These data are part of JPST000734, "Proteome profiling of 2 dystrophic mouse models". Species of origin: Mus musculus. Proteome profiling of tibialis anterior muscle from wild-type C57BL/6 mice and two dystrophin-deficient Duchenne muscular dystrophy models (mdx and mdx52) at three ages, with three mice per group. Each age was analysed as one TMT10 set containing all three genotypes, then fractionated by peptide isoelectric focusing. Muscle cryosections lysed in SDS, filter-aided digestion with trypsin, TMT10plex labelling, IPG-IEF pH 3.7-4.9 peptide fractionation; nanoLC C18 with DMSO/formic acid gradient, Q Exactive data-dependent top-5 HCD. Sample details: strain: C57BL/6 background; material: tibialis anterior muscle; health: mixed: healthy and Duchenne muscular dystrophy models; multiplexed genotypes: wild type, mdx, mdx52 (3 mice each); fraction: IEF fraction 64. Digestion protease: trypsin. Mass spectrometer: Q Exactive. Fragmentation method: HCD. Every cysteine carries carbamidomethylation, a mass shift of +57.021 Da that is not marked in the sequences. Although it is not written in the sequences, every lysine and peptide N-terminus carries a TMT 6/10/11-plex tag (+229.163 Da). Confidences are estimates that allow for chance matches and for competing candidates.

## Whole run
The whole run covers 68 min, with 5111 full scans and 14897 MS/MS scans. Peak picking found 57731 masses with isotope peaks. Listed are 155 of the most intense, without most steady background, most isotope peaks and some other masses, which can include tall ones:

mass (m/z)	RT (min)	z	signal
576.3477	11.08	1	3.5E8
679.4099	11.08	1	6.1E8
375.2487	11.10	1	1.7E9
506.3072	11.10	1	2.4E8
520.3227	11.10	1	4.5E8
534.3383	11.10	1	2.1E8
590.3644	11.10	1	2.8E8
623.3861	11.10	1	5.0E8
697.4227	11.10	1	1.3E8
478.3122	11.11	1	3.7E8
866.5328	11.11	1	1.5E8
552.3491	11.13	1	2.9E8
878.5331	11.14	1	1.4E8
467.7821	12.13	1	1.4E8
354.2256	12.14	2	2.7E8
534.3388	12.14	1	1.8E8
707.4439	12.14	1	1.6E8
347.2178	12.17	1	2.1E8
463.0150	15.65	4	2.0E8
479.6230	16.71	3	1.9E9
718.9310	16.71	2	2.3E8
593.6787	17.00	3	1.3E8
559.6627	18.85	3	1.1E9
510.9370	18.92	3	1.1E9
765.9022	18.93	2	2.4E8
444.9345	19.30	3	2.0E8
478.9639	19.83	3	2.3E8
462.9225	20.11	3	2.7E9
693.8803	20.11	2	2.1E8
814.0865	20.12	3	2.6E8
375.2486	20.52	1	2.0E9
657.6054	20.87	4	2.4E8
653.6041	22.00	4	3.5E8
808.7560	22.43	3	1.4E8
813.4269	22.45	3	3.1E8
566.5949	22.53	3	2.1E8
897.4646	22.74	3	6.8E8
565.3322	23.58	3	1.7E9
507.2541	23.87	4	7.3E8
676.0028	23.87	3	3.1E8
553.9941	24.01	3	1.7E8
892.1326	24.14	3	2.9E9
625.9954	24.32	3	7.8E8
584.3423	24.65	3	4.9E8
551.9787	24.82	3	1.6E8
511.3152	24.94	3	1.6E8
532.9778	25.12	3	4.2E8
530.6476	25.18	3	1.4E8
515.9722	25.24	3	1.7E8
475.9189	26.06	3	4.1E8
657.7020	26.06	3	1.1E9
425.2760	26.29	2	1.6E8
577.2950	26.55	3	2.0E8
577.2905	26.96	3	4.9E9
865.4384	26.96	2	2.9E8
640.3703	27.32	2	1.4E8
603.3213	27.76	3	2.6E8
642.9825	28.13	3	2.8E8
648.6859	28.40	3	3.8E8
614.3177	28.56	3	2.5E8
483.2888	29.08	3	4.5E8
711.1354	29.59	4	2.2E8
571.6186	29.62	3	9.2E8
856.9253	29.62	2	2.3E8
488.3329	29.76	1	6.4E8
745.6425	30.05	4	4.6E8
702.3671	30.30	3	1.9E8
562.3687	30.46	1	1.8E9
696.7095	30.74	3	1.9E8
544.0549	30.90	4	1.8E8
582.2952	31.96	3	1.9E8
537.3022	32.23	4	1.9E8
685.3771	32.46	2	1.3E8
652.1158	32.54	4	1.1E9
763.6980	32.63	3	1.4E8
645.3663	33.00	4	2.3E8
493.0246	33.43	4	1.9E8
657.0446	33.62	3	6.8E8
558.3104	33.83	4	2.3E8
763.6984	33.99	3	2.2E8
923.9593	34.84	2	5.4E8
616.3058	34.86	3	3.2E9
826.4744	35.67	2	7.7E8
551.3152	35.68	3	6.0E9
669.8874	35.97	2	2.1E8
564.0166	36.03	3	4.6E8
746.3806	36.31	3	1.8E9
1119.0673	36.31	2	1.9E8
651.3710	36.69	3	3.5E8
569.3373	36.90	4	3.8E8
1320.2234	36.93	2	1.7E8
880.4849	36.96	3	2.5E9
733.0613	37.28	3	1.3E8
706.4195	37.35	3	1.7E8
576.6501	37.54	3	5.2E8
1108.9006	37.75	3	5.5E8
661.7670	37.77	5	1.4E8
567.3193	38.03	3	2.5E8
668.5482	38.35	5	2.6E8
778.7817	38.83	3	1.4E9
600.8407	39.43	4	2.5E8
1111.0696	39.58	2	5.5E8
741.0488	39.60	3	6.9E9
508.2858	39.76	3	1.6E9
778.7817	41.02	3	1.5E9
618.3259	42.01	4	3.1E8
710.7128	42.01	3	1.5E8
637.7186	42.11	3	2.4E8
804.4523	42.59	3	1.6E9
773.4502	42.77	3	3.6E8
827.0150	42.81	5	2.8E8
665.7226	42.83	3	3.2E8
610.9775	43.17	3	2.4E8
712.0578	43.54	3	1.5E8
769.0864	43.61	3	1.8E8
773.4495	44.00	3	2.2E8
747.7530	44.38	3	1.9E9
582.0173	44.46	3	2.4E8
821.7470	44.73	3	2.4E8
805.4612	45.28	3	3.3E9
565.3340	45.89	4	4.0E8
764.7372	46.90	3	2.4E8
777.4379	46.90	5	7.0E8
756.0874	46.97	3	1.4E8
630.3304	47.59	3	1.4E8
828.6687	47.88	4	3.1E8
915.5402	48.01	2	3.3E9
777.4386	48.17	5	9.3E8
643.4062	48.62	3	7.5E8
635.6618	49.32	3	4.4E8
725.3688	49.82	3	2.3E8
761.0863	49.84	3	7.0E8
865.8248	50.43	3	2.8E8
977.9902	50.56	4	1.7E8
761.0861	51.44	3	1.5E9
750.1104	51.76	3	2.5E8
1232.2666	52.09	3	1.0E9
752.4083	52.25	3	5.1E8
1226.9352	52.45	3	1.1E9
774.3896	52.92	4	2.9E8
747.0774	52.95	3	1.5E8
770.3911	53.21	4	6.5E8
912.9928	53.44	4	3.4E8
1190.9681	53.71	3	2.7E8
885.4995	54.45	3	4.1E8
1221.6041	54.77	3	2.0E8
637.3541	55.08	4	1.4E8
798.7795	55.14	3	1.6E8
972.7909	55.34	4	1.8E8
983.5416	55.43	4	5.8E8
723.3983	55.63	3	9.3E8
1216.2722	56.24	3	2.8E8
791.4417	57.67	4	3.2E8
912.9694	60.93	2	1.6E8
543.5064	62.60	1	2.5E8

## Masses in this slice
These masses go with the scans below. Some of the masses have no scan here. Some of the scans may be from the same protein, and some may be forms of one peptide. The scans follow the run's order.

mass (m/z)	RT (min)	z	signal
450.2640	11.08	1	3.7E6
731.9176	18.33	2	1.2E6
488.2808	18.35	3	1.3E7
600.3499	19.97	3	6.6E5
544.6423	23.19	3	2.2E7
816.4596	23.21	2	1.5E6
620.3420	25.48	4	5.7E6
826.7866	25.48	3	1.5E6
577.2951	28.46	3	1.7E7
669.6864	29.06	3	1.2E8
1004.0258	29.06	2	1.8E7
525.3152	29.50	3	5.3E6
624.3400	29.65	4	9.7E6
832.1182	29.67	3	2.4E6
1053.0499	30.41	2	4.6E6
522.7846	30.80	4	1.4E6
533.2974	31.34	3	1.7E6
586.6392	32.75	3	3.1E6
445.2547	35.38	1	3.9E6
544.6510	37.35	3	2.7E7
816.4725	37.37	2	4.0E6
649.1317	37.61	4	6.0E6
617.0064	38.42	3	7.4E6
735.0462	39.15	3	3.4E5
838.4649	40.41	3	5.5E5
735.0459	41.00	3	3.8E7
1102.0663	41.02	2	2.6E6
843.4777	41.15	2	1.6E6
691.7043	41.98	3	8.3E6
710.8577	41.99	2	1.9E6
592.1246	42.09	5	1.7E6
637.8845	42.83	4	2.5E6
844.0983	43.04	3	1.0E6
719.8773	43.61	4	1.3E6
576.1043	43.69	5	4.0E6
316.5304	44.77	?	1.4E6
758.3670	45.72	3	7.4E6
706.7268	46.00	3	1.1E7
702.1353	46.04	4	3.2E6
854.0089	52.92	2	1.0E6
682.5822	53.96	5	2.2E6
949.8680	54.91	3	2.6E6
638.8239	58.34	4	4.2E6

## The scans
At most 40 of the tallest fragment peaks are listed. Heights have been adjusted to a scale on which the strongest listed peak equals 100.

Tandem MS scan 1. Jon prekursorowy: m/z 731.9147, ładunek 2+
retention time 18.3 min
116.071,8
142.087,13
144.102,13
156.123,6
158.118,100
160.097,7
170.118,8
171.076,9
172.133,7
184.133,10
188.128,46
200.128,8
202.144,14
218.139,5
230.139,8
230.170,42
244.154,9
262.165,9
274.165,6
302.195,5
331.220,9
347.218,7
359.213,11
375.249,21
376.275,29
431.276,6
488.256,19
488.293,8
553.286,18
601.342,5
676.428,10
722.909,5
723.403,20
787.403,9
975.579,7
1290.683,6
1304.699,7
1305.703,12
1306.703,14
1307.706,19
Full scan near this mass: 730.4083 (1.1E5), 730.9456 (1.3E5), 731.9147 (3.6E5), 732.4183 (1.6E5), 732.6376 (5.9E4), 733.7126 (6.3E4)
Peptide: EELGEGSRK
Est. probability: 95%
From: Trimeric intracellular cation channel type A (Tmem38a, Q3TMP8)
Ions assigned: 230.170 = whole tag, 376.275 = y1, 723.403 = precursor-17(2+), 488.256 = b2, 359.213 = b1, 676.428 = y4, 787.403 = b5, 331.220 = a1, 488.293 = y7(2+), 975.579 = y7, 722.909 = precursor-18(2+), 601.342 = b3

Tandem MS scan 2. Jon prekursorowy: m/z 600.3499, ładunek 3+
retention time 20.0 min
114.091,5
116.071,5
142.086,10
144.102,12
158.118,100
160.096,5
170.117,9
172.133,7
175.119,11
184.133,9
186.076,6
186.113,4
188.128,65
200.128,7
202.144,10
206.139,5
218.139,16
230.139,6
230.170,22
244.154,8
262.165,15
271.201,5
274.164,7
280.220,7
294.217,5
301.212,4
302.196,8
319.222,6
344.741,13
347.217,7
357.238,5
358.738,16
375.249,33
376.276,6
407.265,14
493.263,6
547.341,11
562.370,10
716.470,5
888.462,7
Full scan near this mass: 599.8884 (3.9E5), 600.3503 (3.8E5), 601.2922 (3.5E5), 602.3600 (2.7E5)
Peptide: KEPPPEDGNK at M+1
Est. probability: 85%
Alternatives: something unlisted (confidence 15%)
From: Sodium channel protein type 4 subunit alpha (Scn4a, Q9ER60)
Ions assigned: 230.170 = whole tag, 358.738 = b2(2+), 407.265 = b3(2+), 547.341 = y3, 888.462 = y6, 493.263 = y7(2+), 376.276 = y1, 294.217 = b1(2+), 716.470 = b2

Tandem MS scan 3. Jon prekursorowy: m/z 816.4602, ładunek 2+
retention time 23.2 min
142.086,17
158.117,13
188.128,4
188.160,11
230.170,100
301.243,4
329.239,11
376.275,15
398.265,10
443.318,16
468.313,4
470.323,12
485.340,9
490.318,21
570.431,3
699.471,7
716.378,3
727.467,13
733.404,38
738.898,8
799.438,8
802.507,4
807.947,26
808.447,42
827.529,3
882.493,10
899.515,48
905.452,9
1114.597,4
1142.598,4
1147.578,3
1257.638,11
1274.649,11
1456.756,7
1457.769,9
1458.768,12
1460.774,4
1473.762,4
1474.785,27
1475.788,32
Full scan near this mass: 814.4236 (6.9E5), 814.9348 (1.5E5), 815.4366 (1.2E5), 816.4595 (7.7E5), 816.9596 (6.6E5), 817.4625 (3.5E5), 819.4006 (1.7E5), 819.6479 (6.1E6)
Peptide: VRIEGDNENK
Est. probability: 99%
From: RNA-binding protein FXR1 (Fxr1, Q61584)
Ions assigned: 230.170 = whole tag, 899.515 = b6, 808.447 = precursor-17(2+)+i, 733.404 = y4, 807.947 = precursor-17(2+), 490.318 = y2, 376.275 = y1, 727.467 = b4, 329.239 = b1, 882.493 = b6-17, 485.340 = b2, 905.452 = y6, 699.471 = a4, 468.313 = b2-17, 301.243 = a1, 1142.598 = b8, 1147.578 = y8, 716.378 = y4-17, 570.431 = a3

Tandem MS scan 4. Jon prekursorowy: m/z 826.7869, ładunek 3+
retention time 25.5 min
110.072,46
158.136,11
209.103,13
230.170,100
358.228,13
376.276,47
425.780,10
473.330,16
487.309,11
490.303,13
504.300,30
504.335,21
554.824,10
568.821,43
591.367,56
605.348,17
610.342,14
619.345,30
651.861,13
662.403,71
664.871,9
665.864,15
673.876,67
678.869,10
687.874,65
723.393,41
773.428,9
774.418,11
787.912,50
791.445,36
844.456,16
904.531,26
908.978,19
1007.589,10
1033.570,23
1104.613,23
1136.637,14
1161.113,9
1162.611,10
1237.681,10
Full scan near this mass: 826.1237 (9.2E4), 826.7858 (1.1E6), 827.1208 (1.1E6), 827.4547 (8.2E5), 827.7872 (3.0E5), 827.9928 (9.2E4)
Peptide: QKYEETHAELEASQK
Est. probability: 99%
From: Myosin-1 (Myh1, Q5SX40) (or a close relative)
Ions assigned: 230.170 = whole tag, 662.403 = y4, 687.874 = b7(2+), 591.367 = y3, 787.912 = b9(2+), 376.276 = y1, 110.072 = imm H, 568.821 = b5(2+), 723.393 = b8(2+), 791.445 = y5, 619.345 = b6(2+), 504.300 = b4(2+), 904.531 = y6, 1033.570 = y7, 1104.613 = y8, 504.335 = y2, 908.978 = b11(2+), 844.456 = b10(2+), 610.342 = b6-18(2+), 1136.637 = b5, 209.103 = HA internal, 358.228 = b1, 774.418 = y5-17, 487.309 = y2-17, 678.869 = b7-18(2+), 1237.681 = b6, 1007.589 = b4, 773.428 = y5-18

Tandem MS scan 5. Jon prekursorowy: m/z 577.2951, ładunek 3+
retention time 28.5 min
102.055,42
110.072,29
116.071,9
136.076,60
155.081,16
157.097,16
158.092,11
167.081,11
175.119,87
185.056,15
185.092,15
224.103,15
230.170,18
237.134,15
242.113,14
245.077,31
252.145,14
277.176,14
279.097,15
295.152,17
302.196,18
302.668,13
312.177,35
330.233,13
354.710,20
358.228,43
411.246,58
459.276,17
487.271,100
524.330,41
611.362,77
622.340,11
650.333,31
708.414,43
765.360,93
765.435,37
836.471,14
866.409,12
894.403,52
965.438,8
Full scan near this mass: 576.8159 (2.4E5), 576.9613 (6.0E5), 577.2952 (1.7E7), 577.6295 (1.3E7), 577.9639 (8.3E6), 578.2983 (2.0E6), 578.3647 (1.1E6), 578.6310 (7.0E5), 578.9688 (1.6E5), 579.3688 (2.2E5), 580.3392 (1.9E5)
Peptide: QEYDEAGPSIVHR
Est. probability: 99%
From: Actin, alpha skeletal muscle (Acta1, P68134) (or a close relative)
Ions assigned: 487.271 = b2, 765.360 = b4, 175.119 = y1, 611.362 = y5, 136.076 = imm Y, 411.246 = y3, 894.403 = b5, 708.414 = y6, 358.228 = b1, 102.055 = imm E, 524.330 = y4, 765.435 = y7, 312.177 = y2, 650.333 = b3, 245.077 = DE internal, 110.072 = imm H, 354.710 = y6(2+), 230.170 = whole tag, 459.276 = a2, 295.152 = y2-17, 157.097 = PS-28 internal, 155.081 = GP internal, 237.134 = VH internal, 185.092 = PS internal, 279.097 = YD internal, 224.103 = GPS-18 internal, 836.471 = y8, 242.113 = GPS internal, 330.233 = a1, 866.409 = a5, 622.340 = a3, 167.081 = PS-18 internal, 158.092 = y1-17, 965.438 = b6

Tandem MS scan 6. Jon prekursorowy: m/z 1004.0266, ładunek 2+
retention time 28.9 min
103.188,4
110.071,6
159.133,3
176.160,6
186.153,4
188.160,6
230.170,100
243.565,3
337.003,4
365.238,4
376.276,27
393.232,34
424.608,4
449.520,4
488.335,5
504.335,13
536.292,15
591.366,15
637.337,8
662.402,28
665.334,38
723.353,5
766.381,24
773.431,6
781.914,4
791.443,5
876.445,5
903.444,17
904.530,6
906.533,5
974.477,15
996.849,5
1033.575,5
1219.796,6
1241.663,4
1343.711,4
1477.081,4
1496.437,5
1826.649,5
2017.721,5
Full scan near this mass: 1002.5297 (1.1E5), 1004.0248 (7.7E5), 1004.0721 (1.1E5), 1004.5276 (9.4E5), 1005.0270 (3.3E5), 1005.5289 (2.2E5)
Compared with scan 4, this peptide measures about 471.30 Da lighter. Shared peaks include that scan's y1, y2, y3, y4, y5, y6 and y7. Shifted by that mass: scan 4's b4 to 536.292 (b2 here), b5 to 665.334 (b3 here), b6 to 766.381 (b4 here).
Peptide: YE[Methyl]ETHAELEASQK
Est. probability: 90%
From: Myosin-1 (Myh1, Q5SX40) (or a close relative)
Ions assigned: 230.170 = whole tag, 665.334 = b3, 393.232 = b1, 662.402 = y4, 376.276 = y1, 766.381 = b4, 903.444 = b5, 536.292 = b2, 974.477 = b6, 591.366 = y3, 504.335 = y2, 637.337 = a3, 904.530 = y6, 773.431 = y5-18, 110.071 = imm H, 791.443 = y5, 1033.575 = y7, 1241.663 = y9, 365.238 = a1

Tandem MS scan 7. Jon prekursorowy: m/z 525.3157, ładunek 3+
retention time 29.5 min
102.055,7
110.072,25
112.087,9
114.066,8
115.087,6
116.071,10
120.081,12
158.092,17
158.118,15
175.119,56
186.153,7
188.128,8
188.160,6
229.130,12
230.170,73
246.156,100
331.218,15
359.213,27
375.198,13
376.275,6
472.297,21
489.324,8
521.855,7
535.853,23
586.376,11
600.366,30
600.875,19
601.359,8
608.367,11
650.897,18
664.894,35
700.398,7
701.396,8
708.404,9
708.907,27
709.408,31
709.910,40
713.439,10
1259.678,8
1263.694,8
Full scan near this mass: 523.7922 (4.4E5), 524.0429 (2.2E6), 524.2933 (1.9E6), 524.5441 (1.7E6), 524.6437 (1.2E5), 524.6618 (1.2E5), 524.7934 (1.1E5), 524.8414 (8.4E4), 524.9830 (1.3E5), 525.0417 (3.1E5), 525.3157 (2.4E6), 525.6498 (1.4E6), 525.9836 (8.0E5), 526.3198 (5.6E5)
Peptide: ELQLKEEAR
Est. probability: 99%
From: FYVE and coiled-coil domain-containing protein 1 (Fyco1, Q8VDC1)
Ions assigned: 246.156 = y2, 230.170 = whole tag, 175.119 = y1, 664.894 = b7(2+), 359.213 = b1, 535.853 = b5(2+), 472.297 = b2, 158.092 = y1-17, 331.218 = a1, 375.198 = y3, 229.130 = y2-17, 608.367 = y8(2+), 713.439 = b4, 112.087 = imm R-17, 102.055 = imm E

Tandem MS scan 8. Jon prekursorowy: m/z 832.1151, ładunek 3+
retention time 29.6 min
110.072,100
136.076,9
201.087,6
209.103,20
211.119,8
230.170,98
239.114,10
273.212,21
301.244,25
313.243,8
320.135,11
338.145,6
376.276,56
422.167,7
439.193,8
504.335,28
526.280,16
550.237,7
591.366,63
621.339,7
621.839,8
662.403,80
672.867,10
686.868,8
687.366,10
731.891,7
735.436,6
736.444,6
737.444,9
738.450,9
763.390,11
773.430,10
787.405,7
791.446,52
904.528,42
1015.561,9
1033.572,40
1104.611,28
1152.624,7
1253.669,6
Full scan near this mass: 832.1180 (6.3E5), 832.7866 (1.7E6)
Peptide: none found

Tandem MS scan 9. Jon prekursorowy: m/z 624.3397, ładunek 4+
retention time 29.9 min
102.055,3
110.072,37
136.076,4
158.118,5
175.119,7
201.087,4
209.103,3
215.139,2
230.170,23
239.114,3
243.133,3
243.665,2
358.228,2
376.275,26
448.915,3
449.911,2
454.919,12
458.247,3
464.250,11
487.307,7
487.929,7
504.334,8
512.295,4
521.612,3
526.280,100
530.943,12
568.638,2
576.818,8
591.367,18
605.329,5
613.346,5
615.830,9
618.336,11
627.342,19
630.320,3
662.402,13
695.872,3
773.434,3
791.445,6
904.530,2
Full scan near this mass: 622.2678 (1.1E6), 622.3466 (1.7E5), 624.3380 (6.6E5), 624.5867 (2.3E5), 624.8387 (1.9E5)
Peptide: no confident match

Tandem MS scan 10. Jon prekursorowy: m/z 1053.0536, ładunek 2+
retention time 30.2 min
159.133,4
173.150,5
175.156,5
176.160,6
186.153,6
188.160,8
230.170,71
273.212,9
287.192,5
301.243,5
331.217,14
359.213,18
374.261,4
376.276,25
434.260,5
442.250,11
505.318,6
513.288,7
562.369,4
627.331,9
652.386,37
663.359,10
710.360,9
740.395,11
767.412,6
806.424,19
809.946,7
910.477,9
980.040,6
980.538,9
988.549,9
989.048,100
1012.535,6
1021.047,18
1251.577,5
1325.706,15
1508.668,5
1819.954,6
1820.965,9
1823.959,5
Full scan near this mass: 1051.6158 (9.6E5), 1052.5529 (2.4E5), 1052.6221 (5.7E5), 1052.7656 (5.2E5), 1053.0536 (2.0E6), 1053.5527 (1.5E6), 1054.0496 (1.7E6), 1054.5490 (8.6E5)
Peptide: EM[Oxidation]ANM[Oxidation]KEEFEK
Est. probability: 90%
From: Myosin-1 (Myh1, Q5SX40)
Ions assigned: 230.170 = whole tag, 652.386 = y3, 376.276 = y1, 1021.047 = precursor-64(2+), 359.213 = b1, 331.217 = a1, 442.250 = b2-64, 910.477 = y5, 627.331 = b4-64, 513.288 = b3-64, 505.318 = y2

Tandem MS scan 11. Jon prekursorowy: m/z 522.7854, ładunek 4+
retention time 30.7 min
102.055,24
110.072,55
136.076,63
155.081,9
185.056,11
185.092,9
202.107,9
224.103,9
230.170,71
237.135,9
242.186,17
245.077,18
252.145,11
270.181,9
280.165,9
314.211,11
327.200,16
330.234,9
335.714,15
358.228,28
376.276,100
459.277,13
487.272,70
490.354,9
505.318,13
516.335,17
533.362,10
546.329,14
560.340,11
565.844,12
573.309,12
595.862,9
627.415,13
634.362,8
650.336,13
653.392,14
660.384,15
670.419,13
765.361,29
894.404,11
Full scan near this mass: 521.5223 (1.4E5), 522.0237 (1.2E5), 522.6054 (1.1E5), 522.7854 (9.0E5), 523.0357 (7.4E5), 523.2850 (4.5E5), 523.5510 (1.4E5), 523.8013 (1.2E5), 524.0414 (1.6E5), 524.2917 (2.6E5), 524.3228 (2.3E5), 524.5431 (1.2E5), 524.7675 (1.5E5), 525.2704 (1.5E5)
Against scan 5, the neutral mass is about 358.25 Da heavier. The peaks in common include scan 5's b1, b2, b3, b4 and b5. Moved by the same mass: scan 5's y1 to 533.362 (y2 here), y2 to 670.419 (y3 here).
Peptide: QEYDEAGPSIVHR[Deamidated]K
Est. probability: 90%
From: Actin, alpha skeletal muscle (Acta1, P68134) (or a close relative)
Ions assigned: 376.276 = y1, 230.170 = whole tag, 487.272 = b2, 136.076 = imm Y, 110.072 = imm H, 765.361 = b4, 358.228 = b1, 102.055 = imm E, 245.077 = DE internal, 516.335 = y2-17, 327.200 = y3-17(2+), 335.714 = y3(2+), 653.392 = y3-17, 459.277 = a2, 650.336 = b3, 670.419 = y3, 894.404 = b5, 533.362 = y2, 185.092 = PS internal, 330.234 = a1, 155.081 = GP internal, 237.135 = VH internal

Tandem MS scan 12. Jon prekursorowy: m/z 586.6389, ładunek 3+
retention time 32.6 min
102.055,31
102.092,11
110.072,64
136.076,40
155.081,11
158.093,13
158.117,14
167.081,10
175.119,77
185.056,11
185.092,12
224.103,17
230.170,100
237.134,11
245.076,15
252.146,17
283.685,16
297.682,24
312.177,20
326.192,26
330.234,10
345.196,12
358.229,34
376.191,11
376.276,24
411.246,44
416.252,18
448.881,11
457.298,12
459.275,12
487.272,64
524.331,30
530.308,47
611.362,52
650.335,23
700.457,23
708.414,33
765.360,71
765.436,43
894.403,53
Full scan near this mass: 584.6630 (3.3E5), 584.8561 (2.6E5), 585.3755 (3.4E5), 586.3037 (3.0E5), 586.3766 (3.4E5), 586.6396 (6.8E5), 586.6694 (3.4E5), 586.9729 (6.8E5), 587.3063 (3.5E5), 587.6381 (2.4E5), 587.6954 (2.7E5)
Peptide: no reliable match

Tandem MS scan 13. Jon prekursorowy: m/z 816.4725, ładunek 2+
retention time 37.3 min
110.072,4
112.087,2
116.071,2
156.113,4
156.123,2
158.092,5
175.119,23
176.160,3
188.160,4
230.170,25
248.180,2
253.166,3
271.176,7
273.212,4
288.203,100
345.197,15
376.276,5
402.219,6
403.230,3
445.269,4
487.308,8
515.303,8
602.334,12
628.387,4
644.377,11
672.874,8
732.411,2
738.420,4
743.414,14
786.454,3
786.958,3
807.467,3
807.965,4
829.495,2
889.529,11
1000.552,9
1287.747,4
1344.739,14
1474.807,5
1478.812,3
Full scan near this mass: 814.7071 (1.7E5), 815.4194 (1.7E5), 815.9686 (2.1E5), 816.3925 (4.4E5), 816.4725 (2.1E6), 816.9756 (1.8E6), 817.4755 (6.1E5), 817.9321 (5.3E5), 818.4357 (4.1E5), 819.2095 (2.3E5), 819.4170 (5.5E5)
Peptide: DGIIDKEDLR
Est. probability: 99%
From: Myosin regulatory light chain 11 (Myl11, P97457)
Ions assigned: 288.203 = y2, 230.170 = whole tag, 175.119 = y1, 345.197 = b1, 743.414 = b5, 1344.739 = b8, 602.334 = DKE internal, 889.529 = y5, 644.377 = y9(2+), 672.874 = b8(2+), 515.303 = b3, 487.308 = a3, 271.176 = y2-17, 402.219 = b2, 158.092 = y1-17, 628.387 = b4, 1287.747 = y9, 445.269 = y5(2+), 807.965 = precursor-17(2+), 403.230 = y3, 807.467 = precursor-18(2+), 112.087 = imm R-17

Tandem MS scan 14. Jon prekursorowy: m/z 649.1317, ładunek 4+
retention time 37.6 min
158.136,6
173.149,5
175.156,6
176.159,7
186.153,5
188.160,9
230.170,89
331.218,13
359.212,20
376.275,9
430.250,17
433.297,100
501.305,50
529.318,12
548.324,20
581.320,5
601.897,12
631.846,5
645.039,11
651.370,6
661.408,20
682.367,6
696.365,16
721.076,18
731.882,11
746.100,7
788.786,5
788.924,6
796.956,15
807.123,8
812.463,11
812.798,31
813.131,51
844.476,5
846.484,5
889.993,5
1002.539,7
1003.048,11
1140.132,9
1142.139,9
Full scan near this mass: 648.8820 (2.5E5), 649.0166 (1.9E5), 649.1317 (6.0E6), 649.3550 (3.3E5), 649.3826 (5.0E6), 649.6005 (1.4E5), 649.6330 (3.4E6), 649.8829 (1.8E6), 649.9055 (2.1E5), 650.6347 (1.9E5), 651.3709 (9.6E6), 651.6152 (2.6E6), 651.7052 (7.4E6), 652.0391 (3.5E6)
Peptide: EAVKDCTEALKLDGK
Est. probability: 99%
From: Mitochondrial import receptor subunit TOM34 (Tomm34, Q9CYG7)
Ions assigned: 433.297 = y2, 230.170 = whole tag, 501.305 = b5(2+), 661.408 = y4, 359.212 = b1, 548.324 = y3, 721.076 = b13(3+), 430.250 = b2, 696.365 = b8(2+), 796.956 = y10(2+), 331.218 = a1, 601.897 = y7(2+), 529.318 = b3, 645.039 = b11(3+), 731.882 = b9(2+), 376.275 = y1, 581.320 = b6(2+), 631.846 = b7(2+)

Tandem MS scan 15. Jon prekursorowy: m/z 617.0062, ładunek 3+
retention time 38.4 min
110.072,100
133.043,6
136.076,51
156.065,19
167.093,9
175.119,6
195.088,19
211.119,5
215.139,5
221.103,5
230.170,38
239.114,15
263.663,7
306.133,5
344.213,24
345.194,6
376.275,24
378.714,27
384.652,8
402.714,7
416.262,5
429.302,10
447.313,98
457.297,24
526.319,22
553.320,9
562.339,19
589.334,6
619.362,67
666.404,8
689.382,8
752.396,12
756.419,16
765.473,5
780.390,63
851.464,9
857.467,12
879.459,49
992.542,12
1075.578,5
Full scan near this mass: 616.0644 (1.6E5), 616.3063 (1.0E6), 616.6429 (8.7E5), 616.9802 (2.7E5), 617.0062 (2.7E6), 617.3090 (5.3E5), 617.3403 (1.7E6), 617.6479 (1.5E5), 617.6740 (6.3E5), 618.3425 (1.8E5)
Peptide: NICYVITHGDAK
Est. probability: 99%
From: Myosin regulatory light chain 11 (Myl11, P97457)
Ions assigned: 110.072 = imm H, 447.313 = y2, 619.362 = y4, 780.390 = b4, 136.076 = imm Y, 879.459 = b5, 230.170 = whole tag, 378.714 = y5(2+), 376.275 = y1, 457.297 = b2, 344.213 = b1, 195.088 = HG internal, 562.339 = y3, 756.419 = y5, 239.114 = TH internal, 752.396 = a4, 857.467 = y6, 992.542 = b6, 429.302 = a2, 851.464 = a5, 167.093 = HG-28 internal, 133.043 = imm C(cam), 589.334 = a3, 211.119 = TH-28 internal, 221.103 = TH-18 internal, 215.139 = IT internal, 1075.578 = b7-18

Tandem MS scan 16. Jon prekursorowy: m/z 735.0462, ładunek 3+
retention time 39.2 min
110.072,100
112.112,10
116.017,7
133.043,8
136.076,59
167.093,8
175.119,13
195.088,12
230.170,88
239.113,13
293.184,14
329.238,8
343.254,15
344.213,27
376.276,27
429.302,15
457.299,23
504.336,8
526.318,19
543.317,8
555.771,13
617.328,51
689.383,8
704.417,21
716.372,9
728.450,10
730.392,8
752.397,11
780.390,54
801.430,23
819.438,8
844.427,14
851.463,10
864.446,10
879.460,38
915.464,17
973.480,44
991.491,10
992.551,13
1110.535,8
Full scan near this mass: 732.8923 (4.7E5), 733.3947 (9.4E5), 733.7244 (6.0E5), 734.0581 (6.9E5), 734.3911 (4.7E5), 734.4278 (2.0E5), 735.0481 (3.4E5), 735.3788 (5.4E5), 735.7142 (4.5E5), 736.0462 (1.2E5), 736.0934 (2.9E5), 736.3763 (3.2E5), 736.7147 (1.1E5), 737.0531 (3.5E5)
Peptide: none found

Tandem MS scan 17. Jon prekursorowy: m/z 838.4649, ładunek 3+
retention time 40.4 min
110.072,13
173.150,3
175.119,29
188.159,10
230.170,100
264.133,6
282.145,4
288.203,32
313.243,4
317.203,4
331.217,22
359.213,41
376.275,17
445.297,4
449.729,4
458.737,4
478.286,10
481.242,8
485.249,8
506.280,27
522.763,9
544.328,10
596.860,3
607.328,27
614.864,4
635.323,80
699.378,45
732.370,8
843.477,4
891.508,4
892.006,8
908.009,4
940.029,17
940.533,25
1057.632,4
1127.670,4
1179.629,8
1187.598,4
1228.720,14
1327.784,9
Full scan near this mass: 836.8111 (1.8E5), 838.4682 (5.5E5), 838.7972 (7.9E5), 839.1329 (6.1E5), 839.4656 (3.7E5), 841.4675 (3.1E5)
Peptide: EFEPPSAGAAVTAKPGQEIR
Est. probability: 99%
From: Endoplasmic reticulum junction formation protein lunapark (Lnpk, Q7TQ95)
Ions assigned: 230.170 = whole tag, 635.323 = b3, 699.378 = y6, 359.213 = b1, 288.203 = y2, 175.119 = y1, 506.280 = b2, 607.328 = a3, 940.533 = y17(2+)+i, 331.217 = a1, 940.029 = y17(2+), 1228.720 = y9, 478.286 = a2, 1327.784 = y10, 732.370 = b4, 481.242 = PPSAGA internal, 892.006 = y16(2+)+i, 264.133 = PPS-18 internal, 282.145 = PPS internal, 1127.670 = y8, 908.009 = b14(2+), 614.864 = y9(2+), 891.508 = y16(2+)

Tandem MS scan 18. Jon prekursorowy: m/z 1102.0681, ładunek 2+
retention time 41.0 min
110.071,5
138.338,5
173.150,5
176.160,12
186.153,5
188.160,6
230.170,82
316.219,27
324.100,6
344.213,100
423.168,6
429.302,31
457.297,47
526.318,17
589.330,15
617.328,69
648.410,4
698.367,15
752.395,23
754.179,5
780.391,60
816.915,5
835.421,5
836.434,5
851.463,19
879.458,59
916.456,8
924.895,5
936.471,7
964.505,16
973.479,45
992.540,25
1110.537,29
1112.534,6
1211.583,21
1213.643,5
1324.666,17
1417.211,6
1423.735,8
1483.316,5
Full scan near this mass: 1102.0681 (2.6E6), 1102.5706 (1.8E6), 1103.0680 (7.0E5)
Peptide: NICYVITHGD[Dehydrated]AKDQE
Est. probability: 45%
Alternatives: NICYVITHGDAKD[Dehydrated]QE (confidence 45%)
From: Myosin regulatory light chain 11 (Myl11, P97457)
Ions assigned (best match): 344.213 = b1, 230.170 = whole tag, 617.328 = b3, 780.391 = b4, 879.458 = b5, 457.297 = b2, 973.479 = y7, 429.302 = a2, 1110.537 = y8, 316.219 = a1, 992.540 = b6, 752.395 = a4, 1211.583 = y9, 851.463 = a5, 1324.666 = y10, 526.318 = D[Dehydrated]AK internal, 964.505 = b13(2+), 589.330 = a3, 1423.735 = y11, 916.456 = y6, 324.100 = CY internal, 423.168 = CYV internal, 110.071 = imm H

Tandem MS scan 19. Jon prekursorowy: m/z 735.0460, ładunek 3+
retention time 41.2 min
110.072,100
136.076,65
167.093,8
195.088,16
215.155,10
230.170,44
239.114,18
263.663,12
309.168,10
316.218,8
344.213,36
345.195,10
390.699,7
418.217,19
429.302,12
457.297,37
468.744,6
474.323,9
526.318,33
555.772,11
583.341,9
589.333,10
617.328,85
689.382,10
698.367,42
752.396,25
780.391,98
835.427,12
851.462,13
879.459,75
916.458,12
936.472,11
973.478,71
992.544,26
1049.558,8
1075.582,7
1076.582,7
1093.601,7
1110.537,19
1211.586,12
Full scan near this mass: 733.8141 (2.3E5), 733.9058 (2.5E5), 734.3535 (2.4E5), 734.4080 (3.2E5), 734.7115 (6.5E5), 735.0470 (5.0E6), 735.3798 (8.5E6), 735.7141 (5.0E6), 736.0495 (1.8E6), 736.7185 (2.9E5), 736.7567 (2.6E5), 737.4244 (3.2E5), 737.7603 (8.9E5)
Peptide: NICYVITHGD[Dehydrated]AKDQE
Est. probability: 40%
Alternatives: NICYVITHGDAKD[Dehydrated]QE (confidence 40%); NICYVITHGDAKDQE[Dehydrated] (confidence 5%)
From: Myosin regulatory light chain 11 (Myl11, P97457)
Ions assigned (best match): 110.072 = imm H, 780.391 = b4, 617.328 = b3, 879.459 = b5, 973.478 = y7, 136.076 = imm Y, 230.170 = whole tag, 457.297 = b2, 344.213 = b1, 526.318 = D[Dehydrated]AK internal, 992.544 = b6, 752.396 = a4, 1110.537 = y8, 239.114 = TH internal, 195.088 = HG internal, 851.462 = a5, 1211.586 = y9, 916.458 = y6, 429.302 = a2, 555.772 = y8(2+), 589.333 = a3, 583.341 = GD[Dehydrated]AK internal, 316.218 = a1, 167.093 = HG-28 internal, 1076.582 = b7-18+i, 1075.582 = b7-18, 1093.601 = b7

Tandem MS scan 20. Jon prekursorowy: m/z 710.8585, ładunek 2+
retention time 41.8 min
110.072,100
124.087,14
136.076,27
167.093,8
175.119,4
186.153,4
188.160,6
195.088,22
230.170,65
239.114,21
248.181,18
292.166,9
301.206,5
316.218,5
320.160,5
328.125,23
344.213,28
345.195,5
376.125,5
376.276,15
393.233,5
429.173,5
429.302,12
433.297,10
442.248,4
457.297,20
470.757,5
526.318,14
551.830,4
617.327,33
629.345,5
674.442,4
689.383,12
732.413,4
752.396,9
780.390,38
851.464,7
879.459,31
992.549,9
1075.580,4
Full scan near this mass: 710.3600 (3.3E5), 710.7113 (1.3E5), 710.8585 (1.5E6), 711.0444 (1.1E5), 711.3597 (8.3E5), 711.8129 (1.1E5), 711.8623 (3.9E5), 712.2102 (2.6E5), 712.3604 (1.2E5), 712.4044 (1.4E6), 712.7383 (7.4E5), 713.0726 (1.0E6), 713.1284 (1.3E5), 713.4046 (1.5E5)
Compared with scan 15, the neutral mass is about 428.29 Da lighter. Recurring here: scan 15's b1, b2, b4, b5 and b6. Moved by the same mass: scan 15's y5 to 328.125 (y3 here), y6 to 429.173 (y4 here).
Peptide: NICYVITHGD
Est. probability: 99%
From: Myosin regulatory light chain 11 (Myl11, P97457)
Ions assigned: 110.072 = imm H, 230.170 = whole tag, 780.390 = b4, 617.327 = b3, 879.459 = b5, 344.213 = b1, 136.076 = imm Y, 328.125 = y3, 195.088 = HG internal, 239.114 = TH internal, 457.297 = b2, 429.302 = a2, 752.396 = a4, 992.549 = b6, 167.093 = HG-28 internal, 851.464 = a5, 429.173 = y4, 316.218 = a1, 1075.580 = b7-18

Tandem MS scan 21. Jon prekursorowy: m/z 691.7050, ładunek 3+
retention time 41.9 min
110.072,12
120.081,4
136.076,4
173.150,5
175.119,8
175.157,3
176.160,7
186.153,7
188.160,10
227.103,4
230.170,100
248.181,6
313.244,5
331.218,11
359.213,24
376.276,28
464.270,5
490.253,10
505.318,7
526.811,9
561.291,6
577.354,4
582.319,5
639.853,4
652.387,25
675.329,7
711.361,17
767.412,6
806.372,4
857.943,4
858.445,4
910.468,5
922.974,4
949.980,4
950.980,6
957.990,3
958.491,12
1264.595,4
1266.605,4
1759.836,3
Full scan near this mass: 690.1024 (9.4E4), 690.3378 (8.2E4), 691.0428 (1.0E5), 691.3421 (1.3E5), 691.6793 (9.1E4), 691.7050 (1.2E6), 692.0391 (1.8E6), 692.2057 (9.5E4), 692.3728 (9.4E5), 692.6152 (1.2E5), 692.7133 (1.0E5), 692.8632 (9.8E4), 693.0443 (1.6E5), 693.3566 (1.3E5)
Relative to scan 10, this peptide measures about 32.00 Da lighter. Recurring here: that scan's b1, y1, y2, y3 and y5.
Peptide: EMANMKEEFEK
Est. probability: 99%
From: Myosin-1 (Myh1, Q5SX40)
Ions assigned: 230.170 = whole tag, 376.276 = y1, 652.387 = y3, 359.213 = b1, 711.361 = b8(2+), 331.218 = a1, 490.253 = b2, 675.329 = b4, 505.318 = y2, 561.291 = b3, 582.319 = b6(2+), 910.468 = y5, 858.445 = y10(2+)+i, 120.081 = imm F, 806.372 = b5, 857.943 = y10(2+)

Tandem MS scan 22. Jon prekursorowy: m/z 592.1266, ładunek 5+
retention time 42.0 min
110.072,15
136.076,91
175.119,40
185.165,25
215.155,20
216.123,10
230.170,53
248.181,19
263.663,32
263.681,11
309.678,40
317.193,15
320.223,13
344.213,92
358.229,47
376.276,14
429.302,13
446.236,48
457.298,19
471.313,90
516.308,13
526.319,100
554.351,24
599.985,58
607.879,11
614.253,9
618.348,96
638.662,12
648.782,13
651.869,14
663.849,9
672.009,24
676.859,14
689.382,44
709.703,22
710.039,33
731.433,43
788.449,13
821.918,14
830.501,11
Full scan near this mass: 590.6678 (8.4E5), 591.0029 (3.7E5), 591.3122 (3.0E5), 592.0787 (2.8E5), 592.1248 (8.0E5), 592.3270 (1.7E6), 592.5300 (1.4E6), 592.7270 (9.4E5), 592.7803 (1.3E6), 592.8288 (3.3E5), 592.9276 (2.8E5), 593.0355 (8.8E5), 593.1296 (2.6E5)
Peptide: QLM[Oxidation]IVITDGVSHDRDKLDEAAR
Est. probability: 99%
From: Collagen alpha-5(VI) chain (Col6a5, A6H584)
Ions assigned: 618.348 = b3, 471.313 = b2, 599.985 = y14(3+), 230.170 = whole tag, 446.236 = y4, 358.229 = b1, 731.433 = b4, 175.119 = y1, 710.039 = y17(3+)+i, 554.351 = b3-64, 672.009 = y16(3+), 709.703 = y17(3+), 110.072 = imm H, 317.193 = y3, 651.869 = y9(2+), 516.308 = y7(2+), 830.501 = b5

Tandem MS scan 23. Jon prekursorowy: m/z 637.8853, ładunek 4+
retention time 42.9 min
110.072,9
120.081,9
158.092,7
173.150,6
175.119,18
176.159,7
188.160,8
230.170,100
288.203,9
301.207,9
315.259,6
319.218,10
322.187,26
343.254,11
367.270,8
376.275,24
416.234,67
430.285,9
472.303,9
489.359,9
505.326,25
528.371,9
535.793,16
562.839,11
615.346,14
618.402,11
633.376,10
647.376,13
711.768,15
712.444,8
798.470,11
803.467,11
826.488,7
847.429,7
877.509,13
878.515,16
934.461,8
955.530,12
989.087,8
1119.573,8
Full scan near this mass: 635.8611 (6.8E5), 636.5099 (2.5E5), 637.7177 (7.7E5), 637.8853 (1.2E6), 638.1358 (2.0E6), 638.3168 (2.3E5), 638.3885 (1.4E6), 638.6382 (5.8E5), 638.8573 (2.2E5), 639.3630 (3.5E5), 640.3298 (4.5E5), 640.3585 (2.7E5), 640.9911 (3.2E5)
Peptide: AN[Deamidated]VAKPGLVDDFEKK
Est. probability: 99%
From: ATP synthase peripheral stalk subunit d, mitochondrial (Atp5pd, Q9DCX2)
Ions assigned: 230.170 = whole tag, 416.234 = b2, 505.326 = y4(2+), 376.275 = y1, 711.768 = y13(3+), 803.467 = y10(2+), 562.839 = y5(2+), 633.376 = precursor-18(4+), 472.303 = b5(2+), 301.207 = b1, 528.371 = VAK internal, 120.081 = imm F, 367.270 = y2(2+)

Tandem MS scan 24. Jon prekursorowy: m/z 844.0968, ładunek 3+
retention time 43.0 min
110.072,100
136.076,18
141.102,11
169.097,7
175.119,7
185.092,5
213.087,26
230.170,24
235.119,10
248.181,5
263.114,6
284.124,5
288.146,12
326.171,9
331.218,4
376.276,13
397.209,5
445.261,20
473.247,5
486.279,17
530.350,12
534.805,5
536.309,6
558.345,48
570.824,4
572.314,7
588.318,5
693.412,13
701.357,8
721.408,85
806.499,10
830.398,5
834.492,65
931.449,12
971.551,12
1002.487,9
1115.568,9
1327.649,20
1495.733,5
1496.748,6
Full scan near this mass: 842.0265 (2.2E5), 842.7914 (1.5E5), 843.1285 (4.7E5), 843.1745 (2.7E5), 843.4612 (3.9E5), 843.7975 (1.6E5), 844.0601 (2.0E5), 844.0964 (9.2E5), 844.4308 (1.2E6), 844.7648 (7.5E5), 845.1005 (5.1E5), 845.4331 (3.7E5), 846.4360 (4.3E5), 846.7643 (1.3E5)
Peptide: TNLYIHPAPDLATEEVSQM[Oxidation]R
Est. probability: 90%
From: Diacylglycerol kinase eta (Dgkh, D3YXJ0)
Ions assigned: 110.072 = imm H, 721.408 = b4, 834.492 = b5, 558.345 = b3, 213.087 = PD internal, 230.170 = whole tag, 445.261 = b2, 1327.649 = y12-64, 136.076 = imm Y, 486.279 = b6(2+), 693.412 = a4, 971.551 = b6, 530.350 = a3, 931.449 = y8-64, 141.102 = PA-28 internal, 806.499 = a5, 235.119 = HP internal, 326.171 = PDL internal, 1115.568 = y10-64, 1002.487 = y9-64, 701.357 = y6-64, 175.119 = y1, 572.314 = y5-64, 169.097 = PA internal, 1496.748 = y14-64+i, 1495.733 = y14-64, 397.209 = APDL internal, 185.092 = PD-28 internal, 534.805 = b7(2+), 830.398 = y7-64, 473.247 = y4-64, 284.124 = APD internal, 331.218 = b1

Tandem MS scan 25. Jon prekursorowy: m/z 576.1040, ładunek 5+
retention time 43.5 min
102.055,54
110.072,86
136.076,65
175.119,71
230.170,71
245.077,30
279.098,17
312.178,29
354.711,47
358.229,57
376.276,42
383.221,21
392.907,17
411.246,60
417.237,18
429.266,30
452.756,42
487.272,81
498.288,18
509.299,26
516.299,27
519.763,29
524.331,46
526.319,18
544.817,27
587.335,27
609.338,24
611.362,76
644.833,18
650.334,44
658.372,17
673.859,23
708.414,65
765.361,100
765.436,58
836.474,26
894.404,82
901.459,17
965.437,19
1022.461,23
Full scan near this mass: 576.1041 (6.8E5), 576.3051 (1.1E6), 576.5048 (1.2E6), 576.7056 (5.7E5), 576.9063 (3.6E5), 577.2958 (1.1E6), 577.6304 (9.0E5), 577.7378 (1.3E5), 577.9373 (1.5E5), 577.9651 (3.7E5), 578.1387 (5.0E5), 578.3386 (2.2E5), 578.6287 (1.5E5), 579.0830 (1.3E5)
Peptide: QASAAENHIHELEEALAGERDK
Est. probability: 99%
From: Lamin-B2 (Lmnb2, P21619)
Ions assigned: 110.072 = imm H, 487.272 = y11(3+), 230.170 = whole tag, 358.229 = b1, 102.055 = imm E, 452.756 = y6(2+), 376.276 = y1, 429.266 = b2, 519.763 = b8(2+), 587.335 = b4, 516.299 = b3, 544.817 = y8(2+), 509.299 = y7(2+), 609.338 = y9(2+), 673.859 = y10(2+), 498.288 = b3-18, 417.237 = y5(2+), 644.833 = b10(2+), 901.459 = b7, 658.372 = b5

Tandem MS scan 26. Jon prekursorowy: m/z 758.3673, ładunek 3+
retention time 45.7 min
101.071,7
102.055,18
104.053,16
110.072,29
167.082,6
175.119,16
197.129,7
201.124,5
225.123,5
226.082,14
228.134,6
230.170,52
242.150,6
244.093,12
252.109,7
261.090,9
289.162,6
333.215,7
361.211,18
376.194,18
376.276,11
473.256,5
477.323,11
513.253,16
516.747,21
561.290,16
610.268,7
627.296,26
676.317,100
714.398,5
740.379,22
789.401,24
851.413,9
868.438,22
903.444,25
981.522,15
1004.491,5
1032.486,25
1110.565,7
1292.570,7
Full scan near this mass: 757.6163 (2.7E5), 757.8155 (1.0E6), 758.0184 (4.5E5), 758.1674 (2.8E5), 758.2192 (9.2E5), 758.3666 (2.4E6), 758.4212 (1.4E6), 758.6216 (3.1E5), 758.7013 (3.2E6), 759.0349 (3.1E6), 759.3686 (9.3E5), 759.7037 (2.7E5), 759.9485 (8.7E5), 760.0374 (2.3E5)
Peptide: ME[Methyl]GDLNEMEIQLNHSNR
Est. probability: 85%
Alternatives: something unlisted (confidence 15%)
From: Myosin-1 (Myh1, Q5SX40) (or a close relative)
Ions assigned: 676.317 = b4, 230.170 = whole tag, 110.072 = imm H, 627.296 = y5, 903.444 = b6, 1032.486 = b7, 789.401 = b5, 740.379 = y6, 868.438 = y7, 361.211 = b1, 102.055 = imm E, 376.194 = y3, 513.253 = y4, 104.053 = imm M, 561.290 = b3, 175.119 = y1, 981.522 = y8, 226.082 = NE-18 internal, 244.093 = NE internal, 851.413 = y7-17, 261.090 = EM internal, 1110.565 = y9, 610.268 = y5-17, 1292.570 = b9, 252.109 = NH internal, 101.071 = imm Q, 333.215 = a1, 228.134 = LN internal, 289.162 = y2, 242.150 = IQ internal, 1004.491 = a7

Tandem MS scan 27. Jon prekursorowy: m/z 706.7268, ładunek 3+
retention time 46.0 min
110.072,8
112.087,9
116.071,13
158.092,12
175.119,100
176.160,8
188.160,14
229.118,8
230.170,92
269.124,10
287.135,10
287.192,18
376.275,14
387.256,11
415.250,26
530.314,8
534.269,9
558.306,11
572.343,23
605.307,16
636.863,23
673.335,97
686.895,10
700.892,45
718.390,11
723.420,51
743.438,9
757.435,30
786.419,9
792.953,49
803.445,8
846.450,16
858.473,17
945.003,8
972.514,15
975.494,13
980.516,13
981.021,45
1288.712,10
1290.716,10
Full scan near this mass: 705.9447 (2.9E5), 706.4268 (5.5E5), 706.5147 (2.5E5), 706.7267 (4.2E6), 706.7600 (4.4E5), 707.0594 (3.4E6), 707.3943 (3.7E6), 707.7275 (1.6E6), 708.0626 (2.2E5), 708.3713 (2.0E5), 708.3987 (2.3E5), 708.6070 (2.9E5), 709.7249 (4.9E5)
Peptide: GQE[Methyl]DLKEQLAMVER
Est. probability: 90%
From: Myosin-1 (Myh1, Q5SX40) (or a close relative)
Ions assigned: 175.119 = y1, 673.335 = b4, 230.170 = whole tag, 723.420 = y10(2+), 792.953 = b10(2+), 700.892 = b8(2+), 757.435 = b9(2+), 415.250 = b2, 636.863 = b7(2+), 572.343 = b6(2+), 287.192 = b1, 858.473 = b11(2+), 846.450 = y7, 605.307 = y5, 975.494 = y8, 158.092 = y1-17, 718.390 = y6, 387.256 = a2, 558.306 = b3, 287.135 = y2-17, 786.419 = b5, 534.269 = y4, 112.087 = imm R-17, 530.314 = a3, 229.118 = DL internal

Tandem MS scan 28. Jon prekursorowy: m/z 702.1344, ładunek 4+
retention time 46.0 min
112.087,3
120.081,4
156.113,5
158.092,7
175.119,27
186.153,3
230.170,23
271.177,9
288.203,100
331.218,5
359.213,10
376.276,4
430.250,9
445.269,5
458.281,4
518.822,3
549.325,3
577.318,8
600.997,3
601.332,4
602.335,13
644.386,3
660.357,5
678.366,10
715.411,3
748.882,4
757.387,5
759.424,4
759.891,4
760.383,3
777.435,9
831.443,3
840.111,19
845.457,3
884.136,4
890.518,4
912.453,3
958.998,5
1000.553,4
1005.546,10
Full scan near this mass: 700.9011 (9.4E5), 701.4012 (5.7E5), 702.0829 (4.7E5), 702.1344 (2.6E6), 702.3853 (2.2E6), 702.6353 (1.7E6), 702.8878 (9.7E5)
Compared with scan 13, this peptide measures about 1173.58 Da heavier. Shared peaks include scan 13's y1, y2 and y5(2+).
Peptide: EAFTVIDQNRDGIIDKEDLR
Est. probability: 99%
From: Myosin regulatory light chain 11 (Myl11, P97457)
Ions assigned: 288.203 = y2, 175.119 = y1, 230.170 = whole tag, 840.111 = b18(3+), 602.335 = DKE internal, 678.366 = b4, 1005.546 = b7, 359.213 = b1, 430.250 = b2, 271.177 = y2-17, 777.435 = b5, 577.318 = b3, 158.092 = y1-17, 445.269 = y5(2+), 958.998 = b15(2+), 660.357 = b4-18, 331.218 = a1, 120.081 = imm F, 601.332 = y13(3+)+i, 890.518 = b6, 759.891 = b11(2+), 759.424 = b5-18, 112.087 = imm R-17, 600.997 = y13(3+), 549.325 = a3

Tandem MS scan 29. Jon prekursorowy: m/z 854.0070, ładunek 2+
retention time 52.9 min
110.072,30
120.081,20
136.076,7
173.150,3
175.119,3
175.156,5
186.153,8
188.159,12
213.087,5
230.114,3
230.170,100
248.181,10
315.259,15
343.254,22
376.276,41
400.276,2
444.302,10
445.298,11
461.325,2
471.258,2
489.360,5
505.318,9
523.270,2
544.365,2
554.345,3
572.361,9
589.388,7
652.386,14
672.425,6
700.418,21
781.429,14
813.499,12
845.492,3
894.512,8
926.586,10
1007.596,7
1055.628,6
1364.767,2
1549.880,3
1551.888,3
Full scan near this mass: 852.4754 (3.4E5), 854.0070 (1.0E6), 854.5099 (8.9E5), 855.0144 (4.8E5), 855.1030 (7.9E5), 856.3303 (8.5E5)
Peptide: LTQQLIEFEK
Est. probability: 99%
From: Dynamin-binding protein (Dnmbp, Q6TXD4)
Ions assigned: 230.170 = whole tag, 376.276 = y1, 343.254 = b1, 700.418 = b4, 120.081 = imm F, 315.259 = a1, 781.429 = y4, 652.386 = y3, 813.499 = b5, 926.586 = b6, 444.302 = b2, 572.361 = b3, 505.318 = y2, 894.512 = y5, 1007.596 = y6, 1055.628 = b7, 672.425 = a4, 845.492 = precursor-17(2+), 230.114 = TQ internal, 554.345 = b3-18, 471.258 = TQQL internal, 544.365 = a3, 1364.767 = y9

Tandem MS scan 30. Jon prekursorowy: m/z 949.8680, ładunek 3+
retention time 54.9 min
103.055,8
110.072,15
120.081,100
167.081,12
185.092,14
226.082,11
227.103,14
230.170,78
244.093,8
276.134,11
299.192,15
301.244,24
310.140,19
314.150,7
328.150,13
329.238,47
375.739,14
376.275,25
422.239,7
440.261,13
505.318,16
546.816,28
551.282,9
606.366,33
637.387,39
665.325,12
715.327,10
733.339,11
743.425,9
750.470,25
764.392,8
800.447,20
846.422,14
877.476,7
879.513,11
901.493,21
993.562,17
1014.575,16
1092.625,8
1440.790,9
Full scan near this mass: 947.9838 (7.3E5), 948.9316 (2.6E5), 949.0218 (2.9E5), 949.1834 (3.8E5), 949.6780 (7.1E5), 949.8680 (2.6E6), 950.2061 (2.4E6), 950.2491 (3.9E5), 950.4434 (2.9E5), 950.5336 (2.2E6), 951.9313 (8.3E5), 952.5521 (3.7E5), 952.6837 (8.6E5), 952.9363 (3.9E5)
Peptide: VPPGGLENVLTTPETVLTGHTEK
Est. probability: 99%
From: Coronin-7 (Coro7, Q9D2V7)
Ions assigned: 230.170 = whole tag, 329.238 = b1, 637.387 = b5, 606.366 = y3, 376.275 = y1, 750.470 = b6, 301.244 = a1, 901.493 = y6, 800.447 = y5, 310.140 = TPE-18 internal, 993.562 = b8, 1014.575 = y7, 505.318 = y2, 110.072 = imm H, 227.103 = PE internal, 328.150 = TPE internal, 879.513 = b7, 226.082 = EN-18 internal, 551.282 = PPGGLE internal, 743.425 = y4, 1440.790 = y11, 1092.625 = b9, 244.093 = EN internal, 422.239 = PPGGL internal

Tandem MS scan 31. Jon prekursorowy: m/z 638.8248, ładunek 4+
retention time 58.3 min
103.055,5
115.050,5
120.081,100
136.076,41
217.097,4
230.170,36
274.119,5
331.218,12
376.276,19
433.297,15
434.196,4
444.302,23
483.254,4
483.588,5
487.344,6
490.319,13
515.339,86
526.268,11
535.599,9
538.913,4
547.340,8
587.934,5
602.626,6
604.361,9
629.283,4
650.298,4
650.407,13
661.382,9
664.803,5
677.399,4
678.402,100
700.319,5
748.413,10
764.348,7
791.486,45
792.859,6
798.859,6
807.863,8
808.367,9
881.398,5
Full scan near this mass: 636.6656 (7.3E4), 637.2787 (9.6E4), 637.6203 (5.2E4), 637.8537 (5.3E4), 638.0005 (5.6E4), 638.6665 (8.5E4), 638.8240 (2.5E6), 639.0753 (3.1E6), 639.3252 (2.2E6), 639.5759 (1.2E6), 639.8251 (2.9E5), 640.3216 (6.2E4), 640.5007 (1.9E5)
Peptide: TLAYLFSGAAAAAEAESGGGGGK, carrying a potassium ion in place of a proton (+37.956 Da) at an undetermined site
Est. probability: 90%
From: Myosin-1 (Myh1, Q5SX40)
Ions assigned: 120.081 = imm F, 678.402 = b4, 515.339 = b3, 791.486 = b5, 136.076 = imm Y, 230.170 = whole tag, 444.302 = b2, 376.276 = y1, 433.297 = y2, 650.407 = a4, 490.319 = y3, 331.218 = b1, 748.413 = y7, 808.367 = y17(2+)+i, 661.382 = y6, 604.361 = y5, 547.340 = y4, 807.863 = y17(2+), 764.348 = y16(2+), 798.859 = y17-18(2+), 487.344 = a3, 115.050 = GG internal, 881.398 = y18(2+), 664.803 = y13(2+), 700.319 = y14(2+), 629.283 = y12(2+)

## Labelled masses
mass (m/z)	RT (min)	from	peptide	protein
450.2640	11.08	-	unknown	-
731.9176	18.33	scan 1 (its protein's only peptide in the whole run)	EELGEGSRK	Tmem38a (rests on one peptide)
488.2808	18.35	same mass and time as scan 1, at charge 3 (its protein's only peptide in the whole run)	EELGEGSRK	Tmem38a (rests on one peptide)
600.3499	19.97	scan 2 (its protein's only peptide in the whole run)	KEPPPEDGNK at M+1	Scn4a (rests on one peptide)
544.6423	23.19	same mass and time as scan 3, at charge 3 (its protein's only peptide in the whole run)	VRIEGDNENK	Fxr1 (rests on one peptide)
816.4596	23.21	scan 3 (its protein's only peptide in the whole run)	VRIEGDNENK	Fxr1 (rests on one peptide)
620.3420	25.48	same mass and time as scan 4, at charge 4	QKYEETHAELEASQK	Myh1 (or a close relative)
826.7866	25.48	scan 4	QKYEETHAELEASQK	Myh1 (or a close relative)
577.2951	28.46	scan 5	QEYDEAGPSIVHR	Acta1 (or a close relative)
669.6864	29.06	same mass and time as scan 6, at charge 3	YE[Methyl]ETHAELEASQK	Myh1 (or a close relative)
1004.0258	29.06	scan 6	YE[Methyl]ETHAELEASQK	Myh1 (or a close relative)
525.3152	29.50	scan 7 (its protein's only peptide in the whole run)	ELQLKEEAR	Fyco1 (rests on one peptide)
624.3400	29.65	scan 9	unknown	-
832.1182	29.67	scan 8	unknown	-
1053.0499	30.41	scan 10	EM[Oxidation]ANM[Oxidation]KEEFEK	Myh1
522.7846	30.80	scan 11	QEYDEAGPSIVHR[Deamidated]K	Acta1 (or a close relative)
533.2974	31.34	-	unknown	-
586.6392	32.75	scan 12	unknown	-
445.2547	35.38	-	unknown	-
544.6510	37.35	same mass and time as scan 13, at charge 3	DGIIDKEDLR	Myl11
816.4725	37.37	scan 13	DGIIDKEDLR	Myl11
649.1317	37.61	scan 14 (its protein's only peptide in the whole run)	EAVKDCTEALKLDGK	Tomm34 (rests on one peptide)
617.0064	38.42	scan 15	NICYVITHGDAK	Myl11
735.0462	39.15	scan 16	unknown	-
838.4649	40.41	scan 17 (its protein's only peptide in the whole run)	EFEPPSAGAAVTAKPGQEIR	Lnpk (rests on one peptide)
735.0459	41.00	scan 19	NICYVITHGD[Dehydrated]AKDQE (site uncertain)	Myl11
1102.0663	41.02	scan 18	NICYVITHGD[Dehydrated]AKDQE (site uncertain)	Myl11
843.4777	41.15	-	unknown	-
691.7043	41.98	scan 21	EMANMKEEFEK	Myh1
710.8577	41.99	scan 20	NICYVITHGD	Myl11
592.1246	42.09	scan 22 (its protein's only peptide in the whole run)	QLM[Oxidation]IVITDGVSHDRDKLDEAAR	Col6a5 (rests on one peptide)
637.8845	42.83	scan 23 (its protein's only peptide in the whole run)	AN[Deamidated]VAKPGLVDDFEKK	Atp5pd (rests on one peptide)
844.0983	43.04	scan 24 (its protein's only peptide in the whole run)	TNLYIHPAPDLATEEVSQM[Oxidation]R	Dgkh (rests on one peptide)
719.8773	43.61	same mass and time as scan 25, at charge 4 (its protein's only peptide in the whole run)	QASAAENHIHELEEALAGERDK	Lmnb2 (rests on one peptide)
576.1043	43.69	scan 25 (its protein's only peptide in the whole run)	QASAAENHIHELEEALAGERDK	Lmnb2 (rests on one peptide)
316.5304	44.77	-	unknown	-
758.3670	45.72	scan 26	ME[Methyl]GDLNEMEIQLNHSNR	Myh1 (or a close relative)
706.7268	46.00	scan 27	GQE[Methyl]DLKEQLAMVER	Myh1 (or a close relative)
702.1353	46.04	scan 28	EAFTVIDQNRDGIIDKEDLR	Myl11
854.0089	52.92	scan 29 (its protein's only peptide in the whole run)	LTQQLIEFEK	Dnmbp (rests on one peptide)
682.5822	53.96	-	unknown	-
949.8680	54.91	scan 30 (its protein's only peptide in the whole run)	VPPGGLENVLTTPETVLTGHTEK	Coro7 (rests on one peptide)
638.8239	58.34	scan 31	TLAYLFSGAAAAAEAESGGGGGK, carrying a potassium ion in place of a proton (+37.956 Da) at an undetermined site	Myh1

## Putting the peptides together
- Scans 4, 6, 10, 21, 26, 27 and 31: 6 peptides of Myosin-1 (Myh1, Q5SX40). These scans cover residues 619-641, 855-865, 1465-1479, 1625-1641 and 1670-1683 of its 1942 residues. 4 of the peptides could also come from a close relative.
- Scans 5 and 11: 2 peptides of Actin, alpha skeletal muscle (Acta1, P68134). These scans cover residues 362-375 of its 377 residues. Each could also come from a close relative.
- Scans 13, 15, 18, 19, 20 and 28: 5 peptides of Myosin regulatory light chain 11 (Myl11, P97457). These scans cover residues 32-51 and 155-169 of its 169 residues.